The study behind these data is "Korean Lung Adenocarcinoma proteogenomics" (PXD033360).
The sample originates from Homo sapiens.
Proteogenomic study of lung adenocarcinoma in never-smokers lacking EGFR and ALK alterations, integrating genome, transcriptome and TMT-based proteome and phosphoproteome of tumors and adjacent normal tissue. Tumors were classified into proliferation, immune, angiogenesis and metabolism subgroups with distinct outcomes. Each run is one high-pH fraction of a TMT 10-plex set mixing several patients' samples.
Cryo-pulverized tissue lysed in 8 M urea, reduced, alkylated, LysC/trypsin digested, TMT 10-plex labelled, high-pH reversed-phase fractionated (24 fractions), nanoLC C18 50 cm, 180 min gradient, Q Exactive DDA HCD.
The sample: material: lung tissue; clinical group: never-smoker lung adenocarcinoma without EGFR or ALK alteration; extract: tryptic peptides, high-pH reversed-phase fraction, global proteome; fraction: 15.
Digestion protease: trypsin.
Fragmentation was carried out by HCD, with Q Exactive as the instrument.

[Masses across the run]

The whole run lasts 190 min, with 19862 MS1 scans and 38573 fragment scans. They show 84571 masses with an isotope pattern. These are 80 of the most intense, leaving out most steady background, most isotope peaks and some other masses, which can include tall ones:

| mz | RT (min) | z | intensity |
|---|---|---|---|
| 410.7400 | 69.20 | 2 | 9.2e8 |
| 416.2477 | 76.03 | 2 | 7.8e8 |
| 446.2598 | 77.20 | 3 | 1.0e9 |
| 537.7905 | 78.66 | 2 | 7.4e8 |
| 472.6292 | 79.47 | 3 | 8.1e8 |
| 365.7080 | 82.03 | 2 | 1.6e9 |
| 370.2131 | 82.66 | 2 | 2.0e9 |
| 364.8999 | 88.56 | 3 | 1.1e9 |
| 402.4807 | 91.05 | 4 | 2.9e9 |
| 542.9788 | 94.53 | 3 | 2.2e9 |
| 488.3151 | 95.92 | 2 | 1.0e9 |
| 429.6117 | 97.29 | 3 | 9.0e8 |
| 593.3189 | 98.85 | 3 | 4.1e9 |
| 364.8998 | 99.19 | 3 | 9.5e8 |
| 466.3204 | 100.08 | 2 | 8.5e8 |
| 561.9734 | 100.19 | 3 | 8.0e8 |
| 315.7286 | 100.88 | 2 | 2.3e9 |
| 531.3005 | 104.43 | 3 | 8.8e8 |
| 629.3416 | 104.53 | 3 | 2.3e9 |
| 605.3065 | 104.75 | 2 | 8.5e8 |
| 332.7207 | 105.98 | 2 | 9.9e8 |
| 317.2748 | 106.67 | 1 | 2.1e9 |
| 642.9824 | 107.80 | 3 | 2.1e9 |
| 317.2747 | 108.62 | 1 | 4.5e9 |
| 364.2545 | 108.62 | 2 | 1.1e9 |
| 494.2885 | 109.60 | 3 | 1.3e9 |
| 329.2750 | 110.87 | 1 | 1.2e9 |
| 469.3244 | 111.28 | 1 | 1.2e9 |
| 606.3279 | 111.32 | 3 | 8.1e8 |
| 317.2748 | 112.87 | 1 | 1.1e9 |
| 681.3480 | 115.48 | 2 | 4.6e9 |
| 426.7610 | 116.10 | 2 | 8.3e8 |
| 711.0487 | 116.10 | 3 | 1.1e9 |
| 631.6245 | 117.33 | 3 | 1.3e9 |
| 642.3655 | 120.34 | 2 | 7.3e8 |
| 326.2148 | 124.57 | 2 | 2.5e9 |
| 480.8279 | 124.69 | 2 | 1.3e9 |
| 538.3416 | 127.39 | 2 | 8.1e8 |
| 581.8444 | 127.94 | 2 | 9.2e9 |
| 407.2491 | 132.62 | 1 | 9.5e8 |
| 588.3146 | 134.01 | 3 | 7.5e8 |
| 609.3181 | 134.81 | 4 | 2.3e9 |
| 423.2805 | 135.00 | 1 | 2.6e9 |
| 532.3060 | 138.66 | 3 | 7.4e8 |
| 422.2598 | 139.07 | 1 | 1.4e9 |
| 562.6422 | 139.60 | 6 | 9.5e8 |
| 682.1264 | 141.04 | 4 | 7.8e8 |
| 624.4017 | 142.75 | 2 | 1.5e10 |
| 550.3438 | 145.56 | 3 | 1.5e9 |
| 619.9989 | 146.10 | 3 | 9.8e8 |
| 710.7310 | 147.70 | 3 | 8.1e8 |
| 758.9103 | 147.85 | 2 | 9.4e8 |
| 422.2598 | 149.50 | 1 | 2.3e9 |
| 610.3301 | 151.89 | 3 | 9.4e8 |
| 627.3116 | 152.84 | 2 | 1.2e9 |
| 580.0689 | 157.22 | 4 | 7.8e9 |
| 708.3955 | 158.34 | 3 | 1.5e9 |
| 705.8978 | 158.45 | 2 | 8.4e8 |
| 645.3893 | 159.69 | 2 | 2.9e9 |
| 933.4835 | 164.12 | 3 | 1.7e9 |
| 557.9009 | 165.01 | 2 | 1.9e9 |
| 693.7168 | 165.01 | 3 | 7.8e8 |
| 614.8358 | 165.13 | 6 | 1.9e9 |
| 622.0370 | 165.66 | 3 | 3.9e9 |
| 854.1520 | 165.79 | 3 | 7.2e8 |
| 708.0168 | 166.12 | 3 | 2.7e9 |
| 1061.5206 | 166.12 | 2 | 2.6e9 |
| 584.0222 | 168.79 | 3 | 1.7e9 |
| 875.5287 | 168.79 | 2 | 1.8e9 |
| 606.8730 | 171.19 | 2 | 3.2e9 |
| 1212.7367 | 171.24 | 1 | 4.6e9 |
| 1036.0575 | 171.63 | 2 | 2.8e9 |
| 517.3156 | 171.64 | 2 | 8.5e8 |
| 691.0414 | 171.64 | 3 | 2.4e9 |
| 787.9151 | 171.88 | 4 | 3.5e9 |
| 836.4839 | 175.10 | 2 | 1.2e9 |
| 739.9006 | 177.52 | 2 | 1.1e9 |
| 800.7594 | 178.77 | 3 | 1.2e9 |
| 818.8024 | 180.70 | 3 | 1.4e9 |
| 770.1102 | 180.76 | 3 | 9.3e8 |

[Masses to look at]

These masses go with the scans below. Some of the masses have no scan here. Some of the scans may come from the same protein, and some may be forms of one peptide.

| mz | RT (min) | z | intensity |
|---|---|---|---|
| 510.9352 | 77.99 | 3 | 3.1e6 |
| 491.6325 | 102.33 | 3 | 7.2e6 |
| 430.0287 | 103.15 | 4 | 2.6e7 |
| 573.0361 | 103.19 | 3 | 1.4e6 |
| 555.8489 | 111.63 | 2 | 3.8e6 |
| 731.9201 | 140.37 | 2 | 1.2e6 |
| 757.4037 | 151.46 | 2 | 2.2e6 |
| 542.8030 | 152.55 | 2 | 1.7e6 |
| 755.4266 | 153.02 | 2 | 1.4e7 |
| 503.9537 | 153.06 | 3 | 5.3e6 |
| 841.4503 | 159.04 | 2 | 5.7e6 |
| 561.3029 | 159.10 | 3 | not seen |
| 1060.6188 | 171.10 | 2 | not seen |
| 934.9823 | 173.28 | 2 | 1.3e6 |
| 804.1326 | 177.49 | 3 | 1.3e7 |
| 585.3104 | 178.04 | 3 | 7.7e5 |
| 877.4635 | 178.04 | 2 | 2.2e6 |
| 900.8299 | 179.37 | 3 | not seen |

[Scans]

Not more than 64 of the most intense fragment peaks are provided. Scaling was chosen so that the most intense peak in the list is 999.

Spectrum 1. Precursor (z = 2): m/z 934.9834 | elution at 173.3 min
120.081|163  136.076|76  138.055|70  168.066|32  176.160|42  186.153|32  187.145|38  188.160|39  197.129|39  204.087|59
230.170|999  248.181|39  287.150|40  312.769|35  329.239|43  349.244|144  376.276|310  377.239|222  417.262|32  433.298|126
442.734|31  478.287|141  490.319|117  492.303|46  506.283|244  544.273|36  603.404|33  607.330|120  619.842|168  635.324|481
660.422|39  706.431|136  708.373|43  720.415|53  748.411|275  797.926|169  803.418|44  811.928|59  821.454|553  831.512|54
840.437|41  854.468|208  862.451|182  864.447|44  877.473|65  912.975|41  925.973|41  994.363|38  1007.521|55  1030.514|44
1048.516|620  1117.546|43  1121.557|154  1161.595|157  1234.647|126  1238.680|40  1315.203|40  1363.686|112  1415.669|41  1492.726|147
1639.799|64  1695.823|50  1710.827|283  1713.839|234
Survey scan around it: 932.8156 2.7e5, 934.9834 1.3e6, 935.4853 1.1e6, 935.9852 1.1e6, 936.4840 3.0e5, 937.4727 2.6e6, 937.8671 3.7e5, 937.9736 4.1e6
Fragment annotation: 120.081 (imm. F), 230.170 (cleaved tag), 349.244 (a1), 377.239 (b1), 417.262 (internal-LFR), 478.287 (a2), 506.283 (b2), 544.273 (y5-NH3), 607.330 (a3), 635.324 (b3), 708.373 (y6), 720.415 (a4), 748.411 (b4), 803.418 (b12-NH3++), 811.928 (b12++), 821.454 (y7), 862.451 (b5), 925.973 (parent-H2O++), 1007.521 (y9), 1030.514 (b7-H2O), 1048.516 (b7), 1121.557 (y10), 1161.595 (b8), 1234.647 (y11), 1363.686 (y12), 1492.726 (y13)
Peptide candidates:
  [TMT6plex]-FEELNADLFRGTLD - very high, 99%

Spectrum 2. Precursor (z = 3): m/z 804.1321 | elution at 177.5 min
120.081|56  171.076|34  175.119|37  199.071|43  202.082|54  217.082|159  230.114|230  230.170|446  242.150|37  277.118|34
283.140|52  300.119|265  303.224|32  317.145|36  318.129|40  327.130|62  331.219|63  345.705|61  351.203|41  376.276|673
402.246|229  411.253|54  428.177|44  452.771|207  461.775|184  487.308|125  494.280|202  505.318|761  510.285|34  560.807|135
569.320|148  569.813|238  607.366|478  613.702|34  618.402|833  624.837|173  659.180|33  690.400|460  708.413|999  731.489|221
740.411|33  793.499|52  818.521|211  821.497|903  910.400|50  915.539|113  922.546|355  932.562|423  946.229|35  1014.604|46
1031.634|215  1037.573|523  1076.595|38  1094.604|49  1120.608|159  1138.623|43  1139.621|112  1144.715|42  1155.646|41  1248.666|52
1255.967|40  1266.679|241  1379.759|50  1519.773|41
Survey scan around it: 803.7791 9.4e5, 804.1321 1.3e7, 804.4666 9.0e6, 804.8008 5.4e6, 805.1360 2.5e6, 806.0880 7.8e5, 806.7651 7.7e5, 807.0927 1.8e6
Fragment annotation: 199.071 (internal-TD-H2O), 202.082 (internal-NS), 217.082 (internal-TD), 230.114 (internal-TQ), 230.170 (cleaved tag), 242.150 (internal-QL), 300.119 (internal-TDT-H2O), 303.224 (a1), 318.129 (internal-TDT), 331.219 (b1), 376.276 (y1), 487.308 (y2-H2O), 494.280 (b2), 505.318 (y2), 607.366 (b3), 618.402 (y3), 690.400 (b4-H2O), 708.413 (b4), 731.489 (y4), 793.499 (a5), 818.521 (y5), 821.497 (b5), 915.539 (y6-NH3), 922.546 (b6), 932.562 (y6), 1014.604 (y7-NH3), 1031.634 (y7), 1037.573 (b7), 1120.608 (b8-H2O), 1138.623 (b8), 1144.715 (y8), 1248.666 (b9-H2O), 1266.679 (b9), 1379.759 (b10)
Peptide candidates:
  [TMT6plex]-TYLTITDTQLVNSLLEK[TMT6plex] - very high, 99%

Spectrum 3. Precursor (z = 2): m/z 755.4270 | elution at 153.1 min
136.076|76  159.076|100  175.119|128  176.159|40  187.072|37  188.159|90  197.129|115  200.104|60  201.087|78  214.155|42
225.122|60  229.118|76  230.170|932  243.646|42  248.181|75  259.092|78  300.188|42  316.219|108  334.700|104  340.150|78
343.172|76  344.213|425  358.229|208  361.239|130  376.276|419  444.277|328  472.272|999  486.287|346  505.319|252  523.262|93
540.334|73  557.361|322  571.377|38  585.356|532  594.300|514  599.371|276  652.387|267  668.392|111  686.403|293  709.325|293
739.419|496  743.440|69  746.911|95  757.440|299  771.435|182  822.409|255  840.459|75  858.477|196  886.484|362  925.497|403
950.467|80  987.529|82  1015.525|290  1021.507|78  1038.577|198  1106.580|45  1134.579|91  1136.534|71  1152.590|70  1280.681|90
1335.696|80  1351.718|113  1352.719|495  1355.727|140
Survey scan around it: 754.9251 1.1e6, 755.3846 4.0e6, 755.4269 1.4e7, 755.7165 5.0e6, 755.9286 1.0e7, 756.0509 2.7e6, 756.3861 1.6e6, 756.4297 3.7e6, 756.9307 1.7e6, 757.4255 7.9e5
Fragment annotation: 230.170 (cleaved tag), 316.219 (a1), 344.213 (b1), 376.276 (y1), 444.277 (a2), 472.272 (b2), 505.319 (y2), 557.361 (a3), 585.356 (b3), 652.387 (y3), 739.419 (y4), 743.440 (a4), 746.911 (parent-NH3++), 771.435 (b4), 840.459 (b5-H2O), 925.497 (y5), 987.529 (b6-H2O), 1038.577 (y6), 1106.580 (a7), 1134.579 (b7)
Peptide candidates:
  [TMT6plex]-NQIWSFEK[TMT6plex] - very high, 99%

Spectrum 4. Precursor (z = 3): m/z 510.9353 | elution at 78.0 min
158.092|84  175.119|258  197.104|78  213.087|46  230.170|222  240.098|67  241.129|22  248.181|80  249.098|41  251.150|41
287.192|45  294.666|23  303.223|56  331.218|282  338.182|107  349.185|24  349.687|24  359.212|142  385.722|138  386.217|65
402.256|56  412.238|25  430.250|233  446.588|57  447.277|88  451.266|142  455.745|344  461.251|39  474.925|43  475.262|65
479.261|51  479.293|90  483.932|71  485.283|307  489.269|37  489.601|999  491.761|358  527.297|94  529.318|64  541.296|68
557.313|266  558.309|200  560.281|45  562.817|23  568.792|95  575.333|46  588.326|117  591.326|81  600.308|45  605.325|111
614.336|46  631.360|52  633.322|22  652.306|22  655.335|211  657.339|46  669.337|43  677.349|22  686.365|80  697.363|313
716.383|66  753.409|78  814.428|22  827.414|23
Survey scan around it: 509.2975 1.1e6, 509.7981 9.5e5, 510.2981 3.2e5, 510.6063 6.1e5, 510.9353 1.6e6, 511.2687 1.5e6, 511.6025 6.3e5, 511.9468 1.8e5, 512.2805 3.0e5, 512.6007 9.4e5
Fragment annotation: 158.092 (y1-NH3), 175.119 (y1), 230.170 (cleaved tag), 303.223 (a1), 331.218 (b1), 385.722 (b5++), 386.217 (y3-CH4SO), 485.283 (y4-CH4SO), 489.601 (parent-CH4SO+++), 491.761 (b7++), 529.318 (a3), 541.296 (b8++), 557.313 (b3), 600.308 (y5-CH4SO), 605.325 (b9++), 614.336 (b4), 652.306 (internal-PEGRPD), 697.363 (y6-CH4SO), 753.409 (b5-NH3)
Peptide candidates:
  [TMT6plex]-TPEGRPDVQM[Oxidation]R - high, 90%
Another precursor seems to contribute: [TMT6plex]-EAQQQQHLYR (3+), giving 338.182 (y2), 430.250 (b2), 451.266 (y3), 558.309 (b3), 588.326 (y4), 686.365 (b4), 716.383 (y5), 814.428 (b5)

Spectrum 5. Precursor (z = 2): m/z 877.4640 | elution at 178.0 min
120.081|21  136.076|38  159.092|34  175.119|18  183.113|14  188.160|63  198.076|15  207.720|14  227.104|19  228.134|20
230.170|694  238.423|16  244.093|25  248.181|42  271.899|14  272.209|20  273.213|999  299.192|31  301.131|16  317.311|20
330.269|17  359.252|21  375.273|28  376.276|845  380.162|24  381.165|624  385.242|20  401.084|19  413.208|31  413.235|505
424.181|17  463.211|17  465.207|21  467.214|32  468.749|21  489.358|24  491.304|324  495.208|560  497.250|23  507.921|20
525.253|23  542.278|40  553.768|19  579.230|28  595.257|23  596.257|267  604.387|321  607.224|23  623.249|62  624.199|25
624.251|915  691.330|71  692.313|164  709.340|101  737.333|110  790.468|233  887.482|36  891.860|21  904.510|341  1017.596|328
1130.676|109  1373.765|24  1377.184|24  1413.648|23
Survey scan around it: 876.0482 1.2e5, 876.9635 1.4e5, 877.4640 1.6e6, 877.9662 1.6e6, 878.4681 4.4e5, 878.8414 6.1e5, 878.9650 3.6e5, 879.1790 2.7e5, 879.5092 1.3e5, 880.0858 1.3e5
Fragment annotation: 159.092 (imm. W), 228.134 (internal-IN), 230.170 (cleaved tag), 244.093 (internal-NE), 301.131 (internal-NW), 359.252 (y1-NH3), 376.276 (y1), 381.165 (b1), 467.214 (a2), 491.304 (y2), 495.208 (b2), 596.257 (a3), 604.387 (y3), 607.224 (b3-NH3), 624.251 (b3), 709.340 (a4), 737.333 (b4), 790.468 (y4), 887.482 (y5-NH3), 904.510 (y5), 1017.596 (y6), 1130.676 (y7), 1373.765 (y9)
Peptide candidates:
  [TMT6plex]-C[Trioxidation]NEIINWLDK[TMT6plex] - high, 90%

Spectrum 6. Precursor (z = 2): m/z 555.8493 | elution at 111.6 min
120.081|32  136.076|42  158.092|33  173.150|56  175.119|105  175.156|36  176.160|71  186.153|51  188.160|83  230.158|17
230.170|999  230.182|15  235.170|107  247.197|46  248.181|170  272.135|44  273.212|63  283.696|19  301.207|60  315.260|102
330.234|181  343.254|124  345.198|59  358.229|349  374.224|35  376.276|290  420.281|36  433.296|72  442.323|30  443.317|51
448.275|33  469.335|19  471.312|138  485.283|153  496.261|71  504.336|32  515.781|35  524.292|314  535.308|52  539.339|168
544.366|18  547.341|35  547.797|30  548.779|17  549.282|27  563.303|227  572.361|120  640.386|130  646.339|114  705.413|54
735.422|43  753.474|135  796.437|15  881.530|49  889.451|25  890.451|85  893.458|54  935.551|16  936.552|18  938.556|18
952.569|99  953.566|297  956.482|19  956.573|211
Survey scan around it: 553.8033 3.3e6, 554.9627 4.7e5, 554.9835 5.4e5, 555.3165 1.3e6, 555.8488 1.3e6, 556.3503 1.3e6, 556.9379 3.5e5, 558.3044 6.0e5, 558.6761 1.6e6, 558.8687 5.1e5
Fragment annotation: nothing assigned
Peptide candidates: no reliable match

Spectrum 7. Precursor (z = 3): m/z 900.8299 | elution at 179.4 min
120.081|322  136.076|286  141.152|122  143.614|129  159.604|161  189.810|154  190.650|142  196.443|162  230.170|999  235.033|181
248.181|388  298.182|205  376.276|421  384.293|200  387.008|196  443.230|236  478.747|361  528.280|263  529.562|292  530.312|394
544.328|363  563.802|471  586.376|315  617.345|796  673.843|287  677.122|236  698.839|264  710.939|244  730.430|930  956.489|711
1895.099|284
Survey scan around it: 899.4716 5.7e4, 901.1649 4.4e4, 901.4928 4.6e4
Fragment annotation: 136.076 (imm. Y), 230.170 (cleaved tag), 376.276 (y1), 530.312 (y3), 544.328 (b3), 617.345 (y4), 730.430 (y5), 956.489 (b7)
Peptide candidates:
  [TMT6plex]-SINPDEAVAYGAAVQAAILSGD[Dehydrated]K[TMT6plex] - low, 40%

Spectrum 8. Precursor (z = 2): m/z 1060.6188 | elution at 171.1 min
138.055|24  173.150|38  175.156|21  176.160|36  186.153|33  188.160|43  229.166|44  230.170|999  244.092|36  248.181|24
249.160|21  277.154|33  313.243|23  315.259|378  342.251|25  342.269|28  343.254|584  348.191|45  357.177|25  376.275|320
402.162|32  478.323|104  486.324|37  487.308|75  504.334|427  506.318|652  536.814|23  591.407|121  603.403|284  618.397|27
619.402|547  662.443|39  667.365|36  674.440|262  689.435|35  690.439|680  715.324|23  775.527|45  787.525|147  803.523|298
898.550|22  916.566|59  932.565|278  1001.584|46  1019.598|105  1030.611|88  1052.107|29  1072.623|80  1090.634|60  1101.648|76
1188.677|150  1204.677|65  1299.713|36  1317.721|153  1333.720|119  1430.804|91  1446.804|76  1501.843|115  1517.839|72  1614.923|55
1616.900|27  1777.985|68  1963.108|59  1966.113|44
Fragment annotation: 230.170 (cleaved tag), 244.092 (internal-NE), 249.160 (internal-YL-CO), 277.154 (internal-YL), 315.259 (a1), 343.254 (b1), 348.191 (internal-YLA), 357.177 (internal-NEL), 376.275 (y1), 402.162 (internal-ESAN), 478.323 (a2), 486.324 (y2-H2O), 487.308 (y2-NH3), 504.334 (y2), 506.318 (b2), 591.407 (a3), 603.403 (y3), 619.402 (b3), 662.443 (a4), 674.440 (y4), 690.439 (b4), 775.527 (a5), 787.525 (y5), 803.523 (b5), 898.550 (y6-H2O), 916.566 (y6), 932.565 (b6), 1001.584 (b7-H2O), 1019.598 (b7), 1030.611 (y7), 1052.107 (parent-NH3++), 1072.623 (b8-H2O), 1090.634 (b8), 1101.648 (y8), 1188.677 (y9), 1204.677 (b9), 1299.713 (y10-H2O), 1317.721 (y10), 1333.720 (b10), 1430.804 (y11), 1446.804 (b11), 1501.843 (y12), 1517.839 (b12), 1614.923 (y13), 1616.900 (b13), 1777.985 (y14)
Peptide candidates:
  [TMT6plex]-IYLAIESANELAVQK[TMT6plex] - very high, 99%

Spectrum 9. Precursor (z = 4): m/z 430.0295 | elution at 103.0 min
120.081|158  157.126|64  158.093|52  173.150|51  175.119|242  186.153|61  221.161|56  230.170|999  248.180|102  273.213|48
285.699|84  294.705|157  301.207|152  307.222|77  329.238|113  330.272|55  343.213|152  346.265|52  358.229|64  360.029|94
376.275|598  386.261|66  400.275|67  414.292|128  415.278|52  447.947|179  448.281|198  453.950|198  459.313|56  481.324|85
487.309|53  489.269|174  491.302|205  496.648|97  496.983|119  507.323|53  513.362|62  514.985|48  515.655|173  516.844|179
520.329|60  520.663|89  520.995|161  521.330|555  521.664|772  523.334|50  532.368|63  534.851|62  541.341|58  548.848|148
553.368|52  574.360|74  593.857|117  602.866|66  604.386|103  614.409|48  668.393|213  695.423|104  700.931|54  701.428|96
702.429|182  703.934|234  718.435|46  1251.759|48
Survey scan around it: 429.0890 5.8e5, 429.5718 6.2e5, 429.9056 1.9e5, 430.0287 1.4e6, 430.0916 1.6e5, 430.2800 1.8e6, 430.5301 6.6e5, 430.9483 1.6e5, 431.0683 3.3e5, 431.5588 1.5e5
Fragment annotation: 230.170 (cleaved tag), 273.213 (a1), 285.699 (b3++), 301.207 (b1), 343.213 (b4++), 376.275 (y1), 414.292 (b2), 447.947 (b8+++), 448.281 (b8+++ M+1), 481.324 (y4++), 491.302 (y2), 516.844 (y5++), 548.848 (b6-NH3++), 553.368 (b3-NH3), 574.360 (y6++), 604.386 (y3), 668.393 (b4-NH3)
Peptide candidates:
  [TMT6plex]-ALRDAK[TMT6plex]LDK[TMT6plex] - very high, 99%

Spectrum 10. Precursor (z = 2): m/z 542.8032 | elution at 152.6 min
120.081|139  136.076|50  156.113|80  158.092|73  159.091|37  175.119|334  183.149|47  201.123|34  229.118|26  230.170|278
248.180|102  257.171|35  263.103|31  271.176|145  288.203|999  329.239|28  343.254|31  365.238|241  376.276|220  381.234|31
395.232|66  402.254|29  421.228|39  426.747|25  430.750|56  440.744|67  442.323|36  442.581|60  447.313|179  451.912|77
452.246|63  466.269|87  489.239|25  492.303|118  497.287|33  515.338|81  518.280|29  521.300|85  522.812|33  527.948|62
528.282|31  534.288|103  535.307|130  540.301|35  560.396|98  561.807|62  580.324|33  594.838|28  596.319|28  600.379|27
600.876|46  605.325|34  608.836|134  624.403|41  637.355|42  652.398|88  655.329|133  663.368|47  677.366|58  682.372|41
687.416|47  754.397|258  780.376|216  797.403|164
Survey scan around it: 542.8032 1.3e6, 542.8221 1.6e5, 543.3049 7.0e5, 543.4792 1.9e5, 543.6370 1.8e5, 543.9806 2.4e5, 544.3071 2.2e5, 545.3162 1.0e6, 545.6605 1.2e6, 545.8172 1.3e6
Fragment annotation: 158.092 (y1-NH3), 175.119 (y1), 230.170 (cleaved tag), 421.228 (y3), 518.280 (y4), 655.329 (y5), 663.368 (b4)
Peptide candidates:
  [TMT6plex]-QAHPVM[Oxidation]R isolated at M+1 - low, 40%
  [TMT6plex]-SEVHDLR - very low, 5%
Different peptides fit this precursor.

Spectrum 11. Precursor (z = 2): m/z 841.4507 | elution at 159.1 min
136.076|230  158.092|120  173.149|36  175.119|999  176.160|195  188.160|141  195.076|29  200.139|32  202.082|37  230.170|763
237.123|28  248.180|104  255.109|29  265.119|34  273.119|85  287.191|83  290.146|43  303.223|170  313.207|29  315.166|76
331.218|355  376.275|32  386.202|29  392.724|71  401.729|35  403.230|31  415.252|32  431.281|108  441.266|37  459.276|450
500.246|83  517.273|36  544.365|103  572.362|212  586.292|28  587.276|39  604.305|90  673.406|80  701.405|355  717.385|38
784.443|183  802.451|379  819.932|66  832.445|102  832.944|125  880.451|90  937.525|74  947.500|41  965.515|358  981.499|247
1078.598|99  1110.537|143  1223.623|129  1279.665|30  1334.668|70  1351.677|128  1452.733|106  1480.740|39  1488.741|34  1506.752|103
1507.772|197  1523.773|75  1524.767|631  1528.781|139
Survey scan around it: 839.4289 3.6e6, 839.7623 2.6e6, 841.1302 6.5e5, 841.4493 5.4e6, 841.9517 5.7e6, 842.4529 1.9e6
Fragment annotation: 136.076 (imm. Y), 158.092 (y1-NH3), 175.119 (y1), 202.082 (internal-SN), 230.170 (cleaved tag), 237.123 (internal-TY-CO), 265.119 (internal-TY), 273.119 (y2-NH3), 290.146 (y2), 303.223 (a1), 315.166 (internal-ISN), 331.218 (b1), 386.202 (y3-NH3), 403.230 (y3), 431.281 (a2), 441.266 (b2-H2O), 459.276 (b2), 500.246 (y4-NH3), 517.273 (y4), 544.365 (a3), 572.362 (b3), 586.292 (y5-H2O), 587.276 (y5-NH3), 604.305 (y5), 673.406 (a4), 701.405 (b4), 717.385 (y6), 784.443 (b5-H2O), 802.451 (b5), 832.445 (parent-H2O++), 832.944 (parent-NH3++), 880.451 (y7), 937.525 (a6), 947.500 (b6-H2O), 965.515 (b6), 981.499 (y8), 1078.598 (b7), 1110.537 (y9), 1223.623 (y10), 1279.665 (b9), 1334.668 (y11-NH3), 1351.677 (y11), 1507.772 (b11)
Peptide candidates:
  [TMT6plex]-TQLETYISNLDR - very high, 99%

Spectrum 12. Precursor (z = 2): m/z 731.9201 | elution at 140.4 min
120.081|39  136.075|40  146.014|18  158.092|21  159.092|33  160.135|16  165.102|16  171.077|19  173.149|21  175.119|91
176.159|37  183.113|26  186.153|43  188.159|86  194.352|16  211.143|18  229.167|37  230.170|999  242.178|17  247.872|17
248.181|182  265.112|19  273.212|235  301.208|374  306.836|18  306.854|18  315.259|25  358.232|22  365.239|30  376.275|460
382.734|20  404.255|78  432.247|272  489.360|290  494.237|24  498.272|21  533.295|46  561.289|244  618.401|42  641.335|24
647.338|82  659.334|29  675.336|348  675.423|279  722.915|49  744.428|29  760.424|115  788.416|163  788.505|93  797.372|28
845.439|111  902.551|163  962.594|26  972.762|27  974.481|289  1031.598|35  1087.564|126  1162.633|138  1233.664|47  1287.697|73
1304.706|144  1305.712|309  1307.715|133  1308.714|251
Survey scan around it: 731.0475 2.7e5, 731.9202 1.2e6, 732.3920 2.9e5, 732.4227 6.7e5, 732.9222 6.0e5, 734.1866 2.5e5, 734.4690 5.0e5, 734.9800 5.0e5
Fragment annotation: 230.170 (cleaved tag), 273.212 (a1), 301.208 (b1), 376.275 (y1), 404.255 (a2), 432.247 (b2), 489.360 (y2), 533.295 (a3), 561.289 (b3), 618.401 (y3), 647.338 (a4), 675.336 (b4), 675.423 (y4), 722.915 (parent-H2O++), 760.424 (a5), 788.416 (b5), 788.505 (y5), 845.439 (b6), 902.551 (y6), 974.481 (b7), 1031.598 (y7), 1087.564 (b8), 1162.633 (y8)
Peptide candidates:
  [TMT6plex]-AMENIGELK[TMT6plex] - very high, 99%

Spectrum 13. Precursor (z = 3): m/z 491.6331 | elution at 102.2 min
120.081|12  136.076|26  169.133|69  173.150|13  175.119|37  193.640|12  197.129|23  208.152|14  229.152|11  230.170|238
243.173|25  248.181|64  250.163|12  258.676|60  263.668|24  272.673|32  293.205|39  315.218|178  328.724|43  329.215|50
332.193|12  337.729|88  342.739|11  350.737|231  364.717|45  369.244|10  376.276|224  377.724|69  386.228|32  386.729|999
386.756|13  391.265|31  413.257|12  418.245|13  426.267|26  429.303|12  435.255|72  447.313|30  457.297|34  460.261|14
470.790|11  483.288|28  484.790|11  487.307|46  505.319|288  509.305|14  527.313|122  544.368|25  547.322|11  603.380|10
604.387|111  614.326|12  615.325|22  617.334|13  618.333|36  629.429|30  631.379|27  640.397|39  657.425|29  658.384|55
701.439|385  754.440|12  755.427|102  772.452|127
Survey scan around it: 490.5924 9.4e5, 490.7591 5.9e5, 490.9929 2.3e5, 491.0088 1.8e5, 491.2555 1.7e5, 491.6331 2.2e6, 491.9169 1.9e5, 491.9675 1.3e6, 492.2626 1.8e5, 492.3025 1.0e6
Fragment annotation: 169.133 (internal-PV-CO), 193.640 (b1++), 197.129 (internal-PV), 230.170 (cleaved tag), 263.668 (b3-H2O++), 272.673 (b3++), 329.215 (b4++), 376.276 (y1), 377.724 (b5-H2O++), 386.729 (b5++), 426.267 (b2-NH3), 435.255 (b6++), 484.790 (b7++), 487.307 (y2-H2O), 505.319 (y2), 527.313 (b3-NH3), 604.387 (y3), 629.429 (a4), 640.397 (b4-NH3), 657.425 (b4), 701.439 (y4), 754.440 (b5-H2O), 755.427 (b5-NH3), 772.452 (b5)
Peptide candidates:
  [TMT6plex]-RGTLDPVEK[TMT6plex] - very high, 99%

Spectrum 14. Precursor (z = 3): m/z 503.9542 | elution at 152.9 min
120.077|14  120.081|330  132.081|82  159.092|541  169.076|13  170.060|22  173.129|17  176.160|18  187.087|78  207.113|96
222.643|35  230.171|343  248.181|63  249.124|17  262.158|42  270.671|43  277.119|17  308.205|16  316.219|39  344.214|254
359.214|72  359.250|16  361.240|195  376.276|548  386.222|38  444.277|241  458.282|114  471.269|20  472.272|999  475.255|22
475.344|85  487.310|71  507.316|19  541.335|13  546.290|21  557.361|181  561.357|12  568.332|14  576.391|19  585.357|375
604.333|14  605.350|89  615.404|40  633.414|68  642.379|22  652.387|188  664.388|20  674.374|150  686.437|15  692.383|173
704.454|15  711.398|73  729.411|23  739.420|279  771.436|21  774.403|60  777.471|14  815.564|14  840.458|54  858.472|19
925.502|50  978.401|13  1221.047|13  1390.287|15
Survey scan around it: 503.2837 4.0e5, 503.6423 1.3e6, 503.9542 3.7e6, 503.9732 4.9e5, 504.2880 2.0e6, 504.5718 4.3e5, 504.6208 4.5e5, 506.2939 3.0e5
The same neutral mass as scan 3, in a different charge state and at about the same time. Recurring here: that scan's b1, b2, b3, b4, y1, y3, y4 and y5.
Fragment annotation: 120.081 (imm. F), 159.092 (imm. W), 230.171 (cleaved tag), 249.124 (internal-FE-CO), 277.119 (internal-FE), 316.219 (a1), 344.214 (b1), 359.250 (y1-NH3), 376.276 (y1), 444.277 (a2), 472.272 (b2), 487.310 (y2-H2O), 557.361 (a3), 568.332 (b3-NH3), 585.357 (b3), 652.387 (y3), 739.420 (y4), 771.436 (b4), 840.458 (b5-H2O), 858.472 (b5), 925.502 (y5)
Peptide candidates:
  [TMT6plex]-NQIWSFEK[TMT6plex] - very high, 99%
Another precursor seems to contribute: [TMT6plex]-EVFSIAGTVK[TMT6plex] (3+), giving 458.282 (b2), 475.344 (y2), 576.391 (y3), 605.350 (b3), 633.414 (y4), 692.383 (b4), 704.454 (y5)

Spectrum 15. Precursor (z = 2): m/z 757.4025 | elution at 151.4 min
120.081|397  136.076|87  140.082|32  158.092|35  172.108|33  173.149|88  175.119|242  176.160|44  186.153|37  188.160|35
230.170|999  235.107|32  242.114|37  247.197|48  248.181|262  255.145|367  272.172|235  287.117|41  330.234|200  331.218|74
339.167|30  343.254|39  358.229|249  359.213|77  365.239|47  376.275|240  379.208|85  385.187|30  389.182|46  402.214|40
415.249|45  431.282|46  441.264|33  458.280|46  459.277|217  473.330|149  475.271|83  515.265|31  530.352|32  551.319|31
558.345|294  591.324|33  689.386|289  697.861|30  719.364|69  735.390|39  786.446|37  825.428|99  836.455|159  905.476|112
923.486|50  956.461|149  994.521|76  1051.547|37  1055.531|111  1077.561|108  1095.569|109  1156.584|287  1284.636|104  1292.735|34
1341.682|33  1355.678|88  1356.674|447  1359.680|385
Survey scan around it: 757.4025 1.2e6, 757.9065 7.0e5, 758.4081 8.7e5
Fragment annotation: 120.081 (imm. F), 158.092 (y1-NH3), 175.119 (y1), 230.170 (cleaved tag), 235.107 (internal-FS), 255.145 (y2-NH3), 272.172 (y2), 330.234 (a1), 358.229 (b1), 402.214 (y3-NH3), 431.282 (a2), 441.264 (b2-H2O), 459.277 (b2), 530.352 (a3), 558.345 (b3), 591.324 (y5), 689.386 (b4), 825.428 (y7), 836.455 (b5), 905.476 (b6-H2O), 923.486 (b6), 956.461 (y8), 994.521 (b7), 1055.531 (y9), 1077.561 (b8-H2O), 1095.569 (b8), 1156.584 (y10)
Peptide candidates:
  [TMT6plex]-QTVMFSATFPR - very high, 99%

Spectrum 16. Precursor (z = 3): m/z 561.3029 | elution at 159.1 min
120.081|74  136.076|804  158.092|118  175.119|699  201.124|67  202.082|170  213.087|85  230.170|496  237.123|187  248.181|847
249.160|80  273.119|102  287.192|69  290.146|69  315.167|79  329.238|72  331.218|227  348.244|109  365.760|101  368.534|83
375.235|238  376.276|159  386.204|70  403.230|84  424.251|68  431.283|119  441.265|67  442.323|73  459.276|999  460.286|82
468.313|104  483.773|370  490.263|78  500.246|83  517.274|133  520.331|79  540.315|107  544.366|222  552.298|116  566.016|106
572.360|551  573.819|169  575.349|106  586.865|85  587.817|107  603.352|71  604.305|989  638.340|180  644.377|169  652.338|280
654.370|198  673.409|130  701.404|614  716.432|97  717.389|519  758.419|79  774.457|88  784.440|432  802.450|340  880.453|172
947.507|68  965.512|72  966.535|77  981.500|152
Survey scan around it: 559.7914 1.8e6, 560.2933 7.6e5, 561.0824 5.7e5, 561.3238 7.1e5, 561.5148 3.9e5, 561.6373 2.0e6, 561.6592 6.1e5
Same neutral mass as scan 11, at another charge and at about the same time. The peaks in common include scan 11's y1, y2, y3, y4, y5, y6, y7 and y8.
Fragment annotation: 136.076 (imm. Y), 158.092 (y1-NH3), 175.119 (y1), 201.124 (internal-IS), 202.082 (internal-SN), 230.170 (cleaved tag), 273.119 (y2-NH3), 290.146 (y2), 315.167 (internal-ISN), 331.218 (b1), 386.204 (y3-NH3), 403.230 (y3), 431.283 (a2), 441.265 (b2-H2O), 459.276 (b2), 500.246 (y4-NH3), 517.274 (y4), 544.366 (a3), 572.360 (b3), 604.305 (y5), 673.409 (a4), 701.404 (b4), 717.389 (y6), 774.457 (a5), 784.440 (b5-H2O), 802.450 (b5), 880.453 (y7), 947.507 (b6-H2O), 965.512 (b6), 981.500 (y8)
Peptide candidates:
  [TMT6plex]-TQLETYISNLDR - very high, 99%

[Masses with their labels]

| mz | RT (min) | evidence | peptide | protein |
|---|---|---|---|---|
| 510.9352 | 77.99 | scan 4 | [TMT6plex]-TPEGRPDVQM[Oxidation]R | GALNT4 |
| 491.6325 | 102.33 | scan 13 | [TMT6plex]-RGTLDPVEK[TMT6plex] | HSPA8 |
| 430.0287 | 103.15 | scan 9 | [TMT6plex]-ALRDAK[TMT6plex]LDK[TMT6plex] | HSPA8 (or a close relative) |
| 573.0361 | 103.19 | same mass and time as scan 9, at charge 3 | [TMT6plex]-ALRDAK[TMT6plex]LDK[TMT6plex] | HSPA8 (or a close relative) |
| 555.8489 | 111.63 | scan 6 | unlabelled | - |
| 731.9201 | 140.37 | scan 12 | [TMT6plex]-AMENIGELK[TMT6plex] | DDX46 |
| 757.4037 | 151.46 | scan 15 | [TMT6plex]-QTVMFSATFPR | DDX46 |
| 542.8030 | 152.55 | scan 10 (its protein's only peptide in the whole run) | [TMT6plex]-QAHPVM[Oxidation]R isolated at M+1 (only a guess) | RRP12, if the peptide is right (rests on one peptide) |
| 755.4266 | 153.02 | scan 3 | [TMT6plex]-NQIWSFEK[TMT6plex] | GALNT4 |
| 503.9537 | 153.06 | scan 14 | [TMT6plex]-NQIWSFEK[TMT6plex] | GALNT4 |
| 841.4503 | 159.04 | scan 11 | [TMT6plex]-TQLETYISNLDR | GALNT4 |
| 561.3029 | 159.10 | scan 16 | [TMT6plex]-TQLETYISNLDR | GALNT4 |
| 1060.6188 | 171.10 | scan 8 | [TMT6plex]-IYLAIESANELAVQK[TMT6plex] | DDX46 |
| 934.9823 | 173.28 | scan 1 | [TMT6plex]-FEELNADLFRGTLD | HSPA8 |
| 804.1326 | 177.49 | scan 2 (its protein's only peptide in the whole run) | [TMT6plex]-TYLTITDTQLVNSLLEK[TMT6plex] | RRP12 (rests on one peptide) |
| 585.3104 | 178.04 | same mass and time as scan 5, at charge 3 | [TMT6plex]-C[Trioxidation]NEIINWLDK[TMT6plex] | HSPA8 |
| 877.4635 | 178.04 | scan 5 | [TMT6plex]-C[Trioxidation]NEIINWLDK[TMT6plex] | HSPA8 |
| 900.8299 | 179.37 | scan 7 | [TMT6plex]-SINPDEAVAYGAAVQAAILSGD[Dehydrated]K[TMT6plex] (only a guess) | HSPA8, if the peptide is right |

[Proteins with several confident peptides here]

- Scans 1, 5, 9 and 13: 4 peptides of Heat shock cognate 71 kDa protein (HSPA8, P11142). These scans cover residues 302-328 and 574-583 of its 646 residues. 1 of the peptides could also come from a close relative. Scan 7 may belong here too.
- Scans 3, 4, 11, 14 and 16: 3 peptides of Polypeptide N-acetylgalactosaminyltransferase 4 (GALNT4, Q8N4A0). These scans cover residues 184-195, 553-563 and 571-578 of its 578 residues.
- Scans 8, 12 and 15: 3 peptides of Probable ATP-dependent RNA helicase DDX46 (DDX46, Q7L014). These scans cover residues 178-186, 555-565 and 986-1000 of its 1031 residues.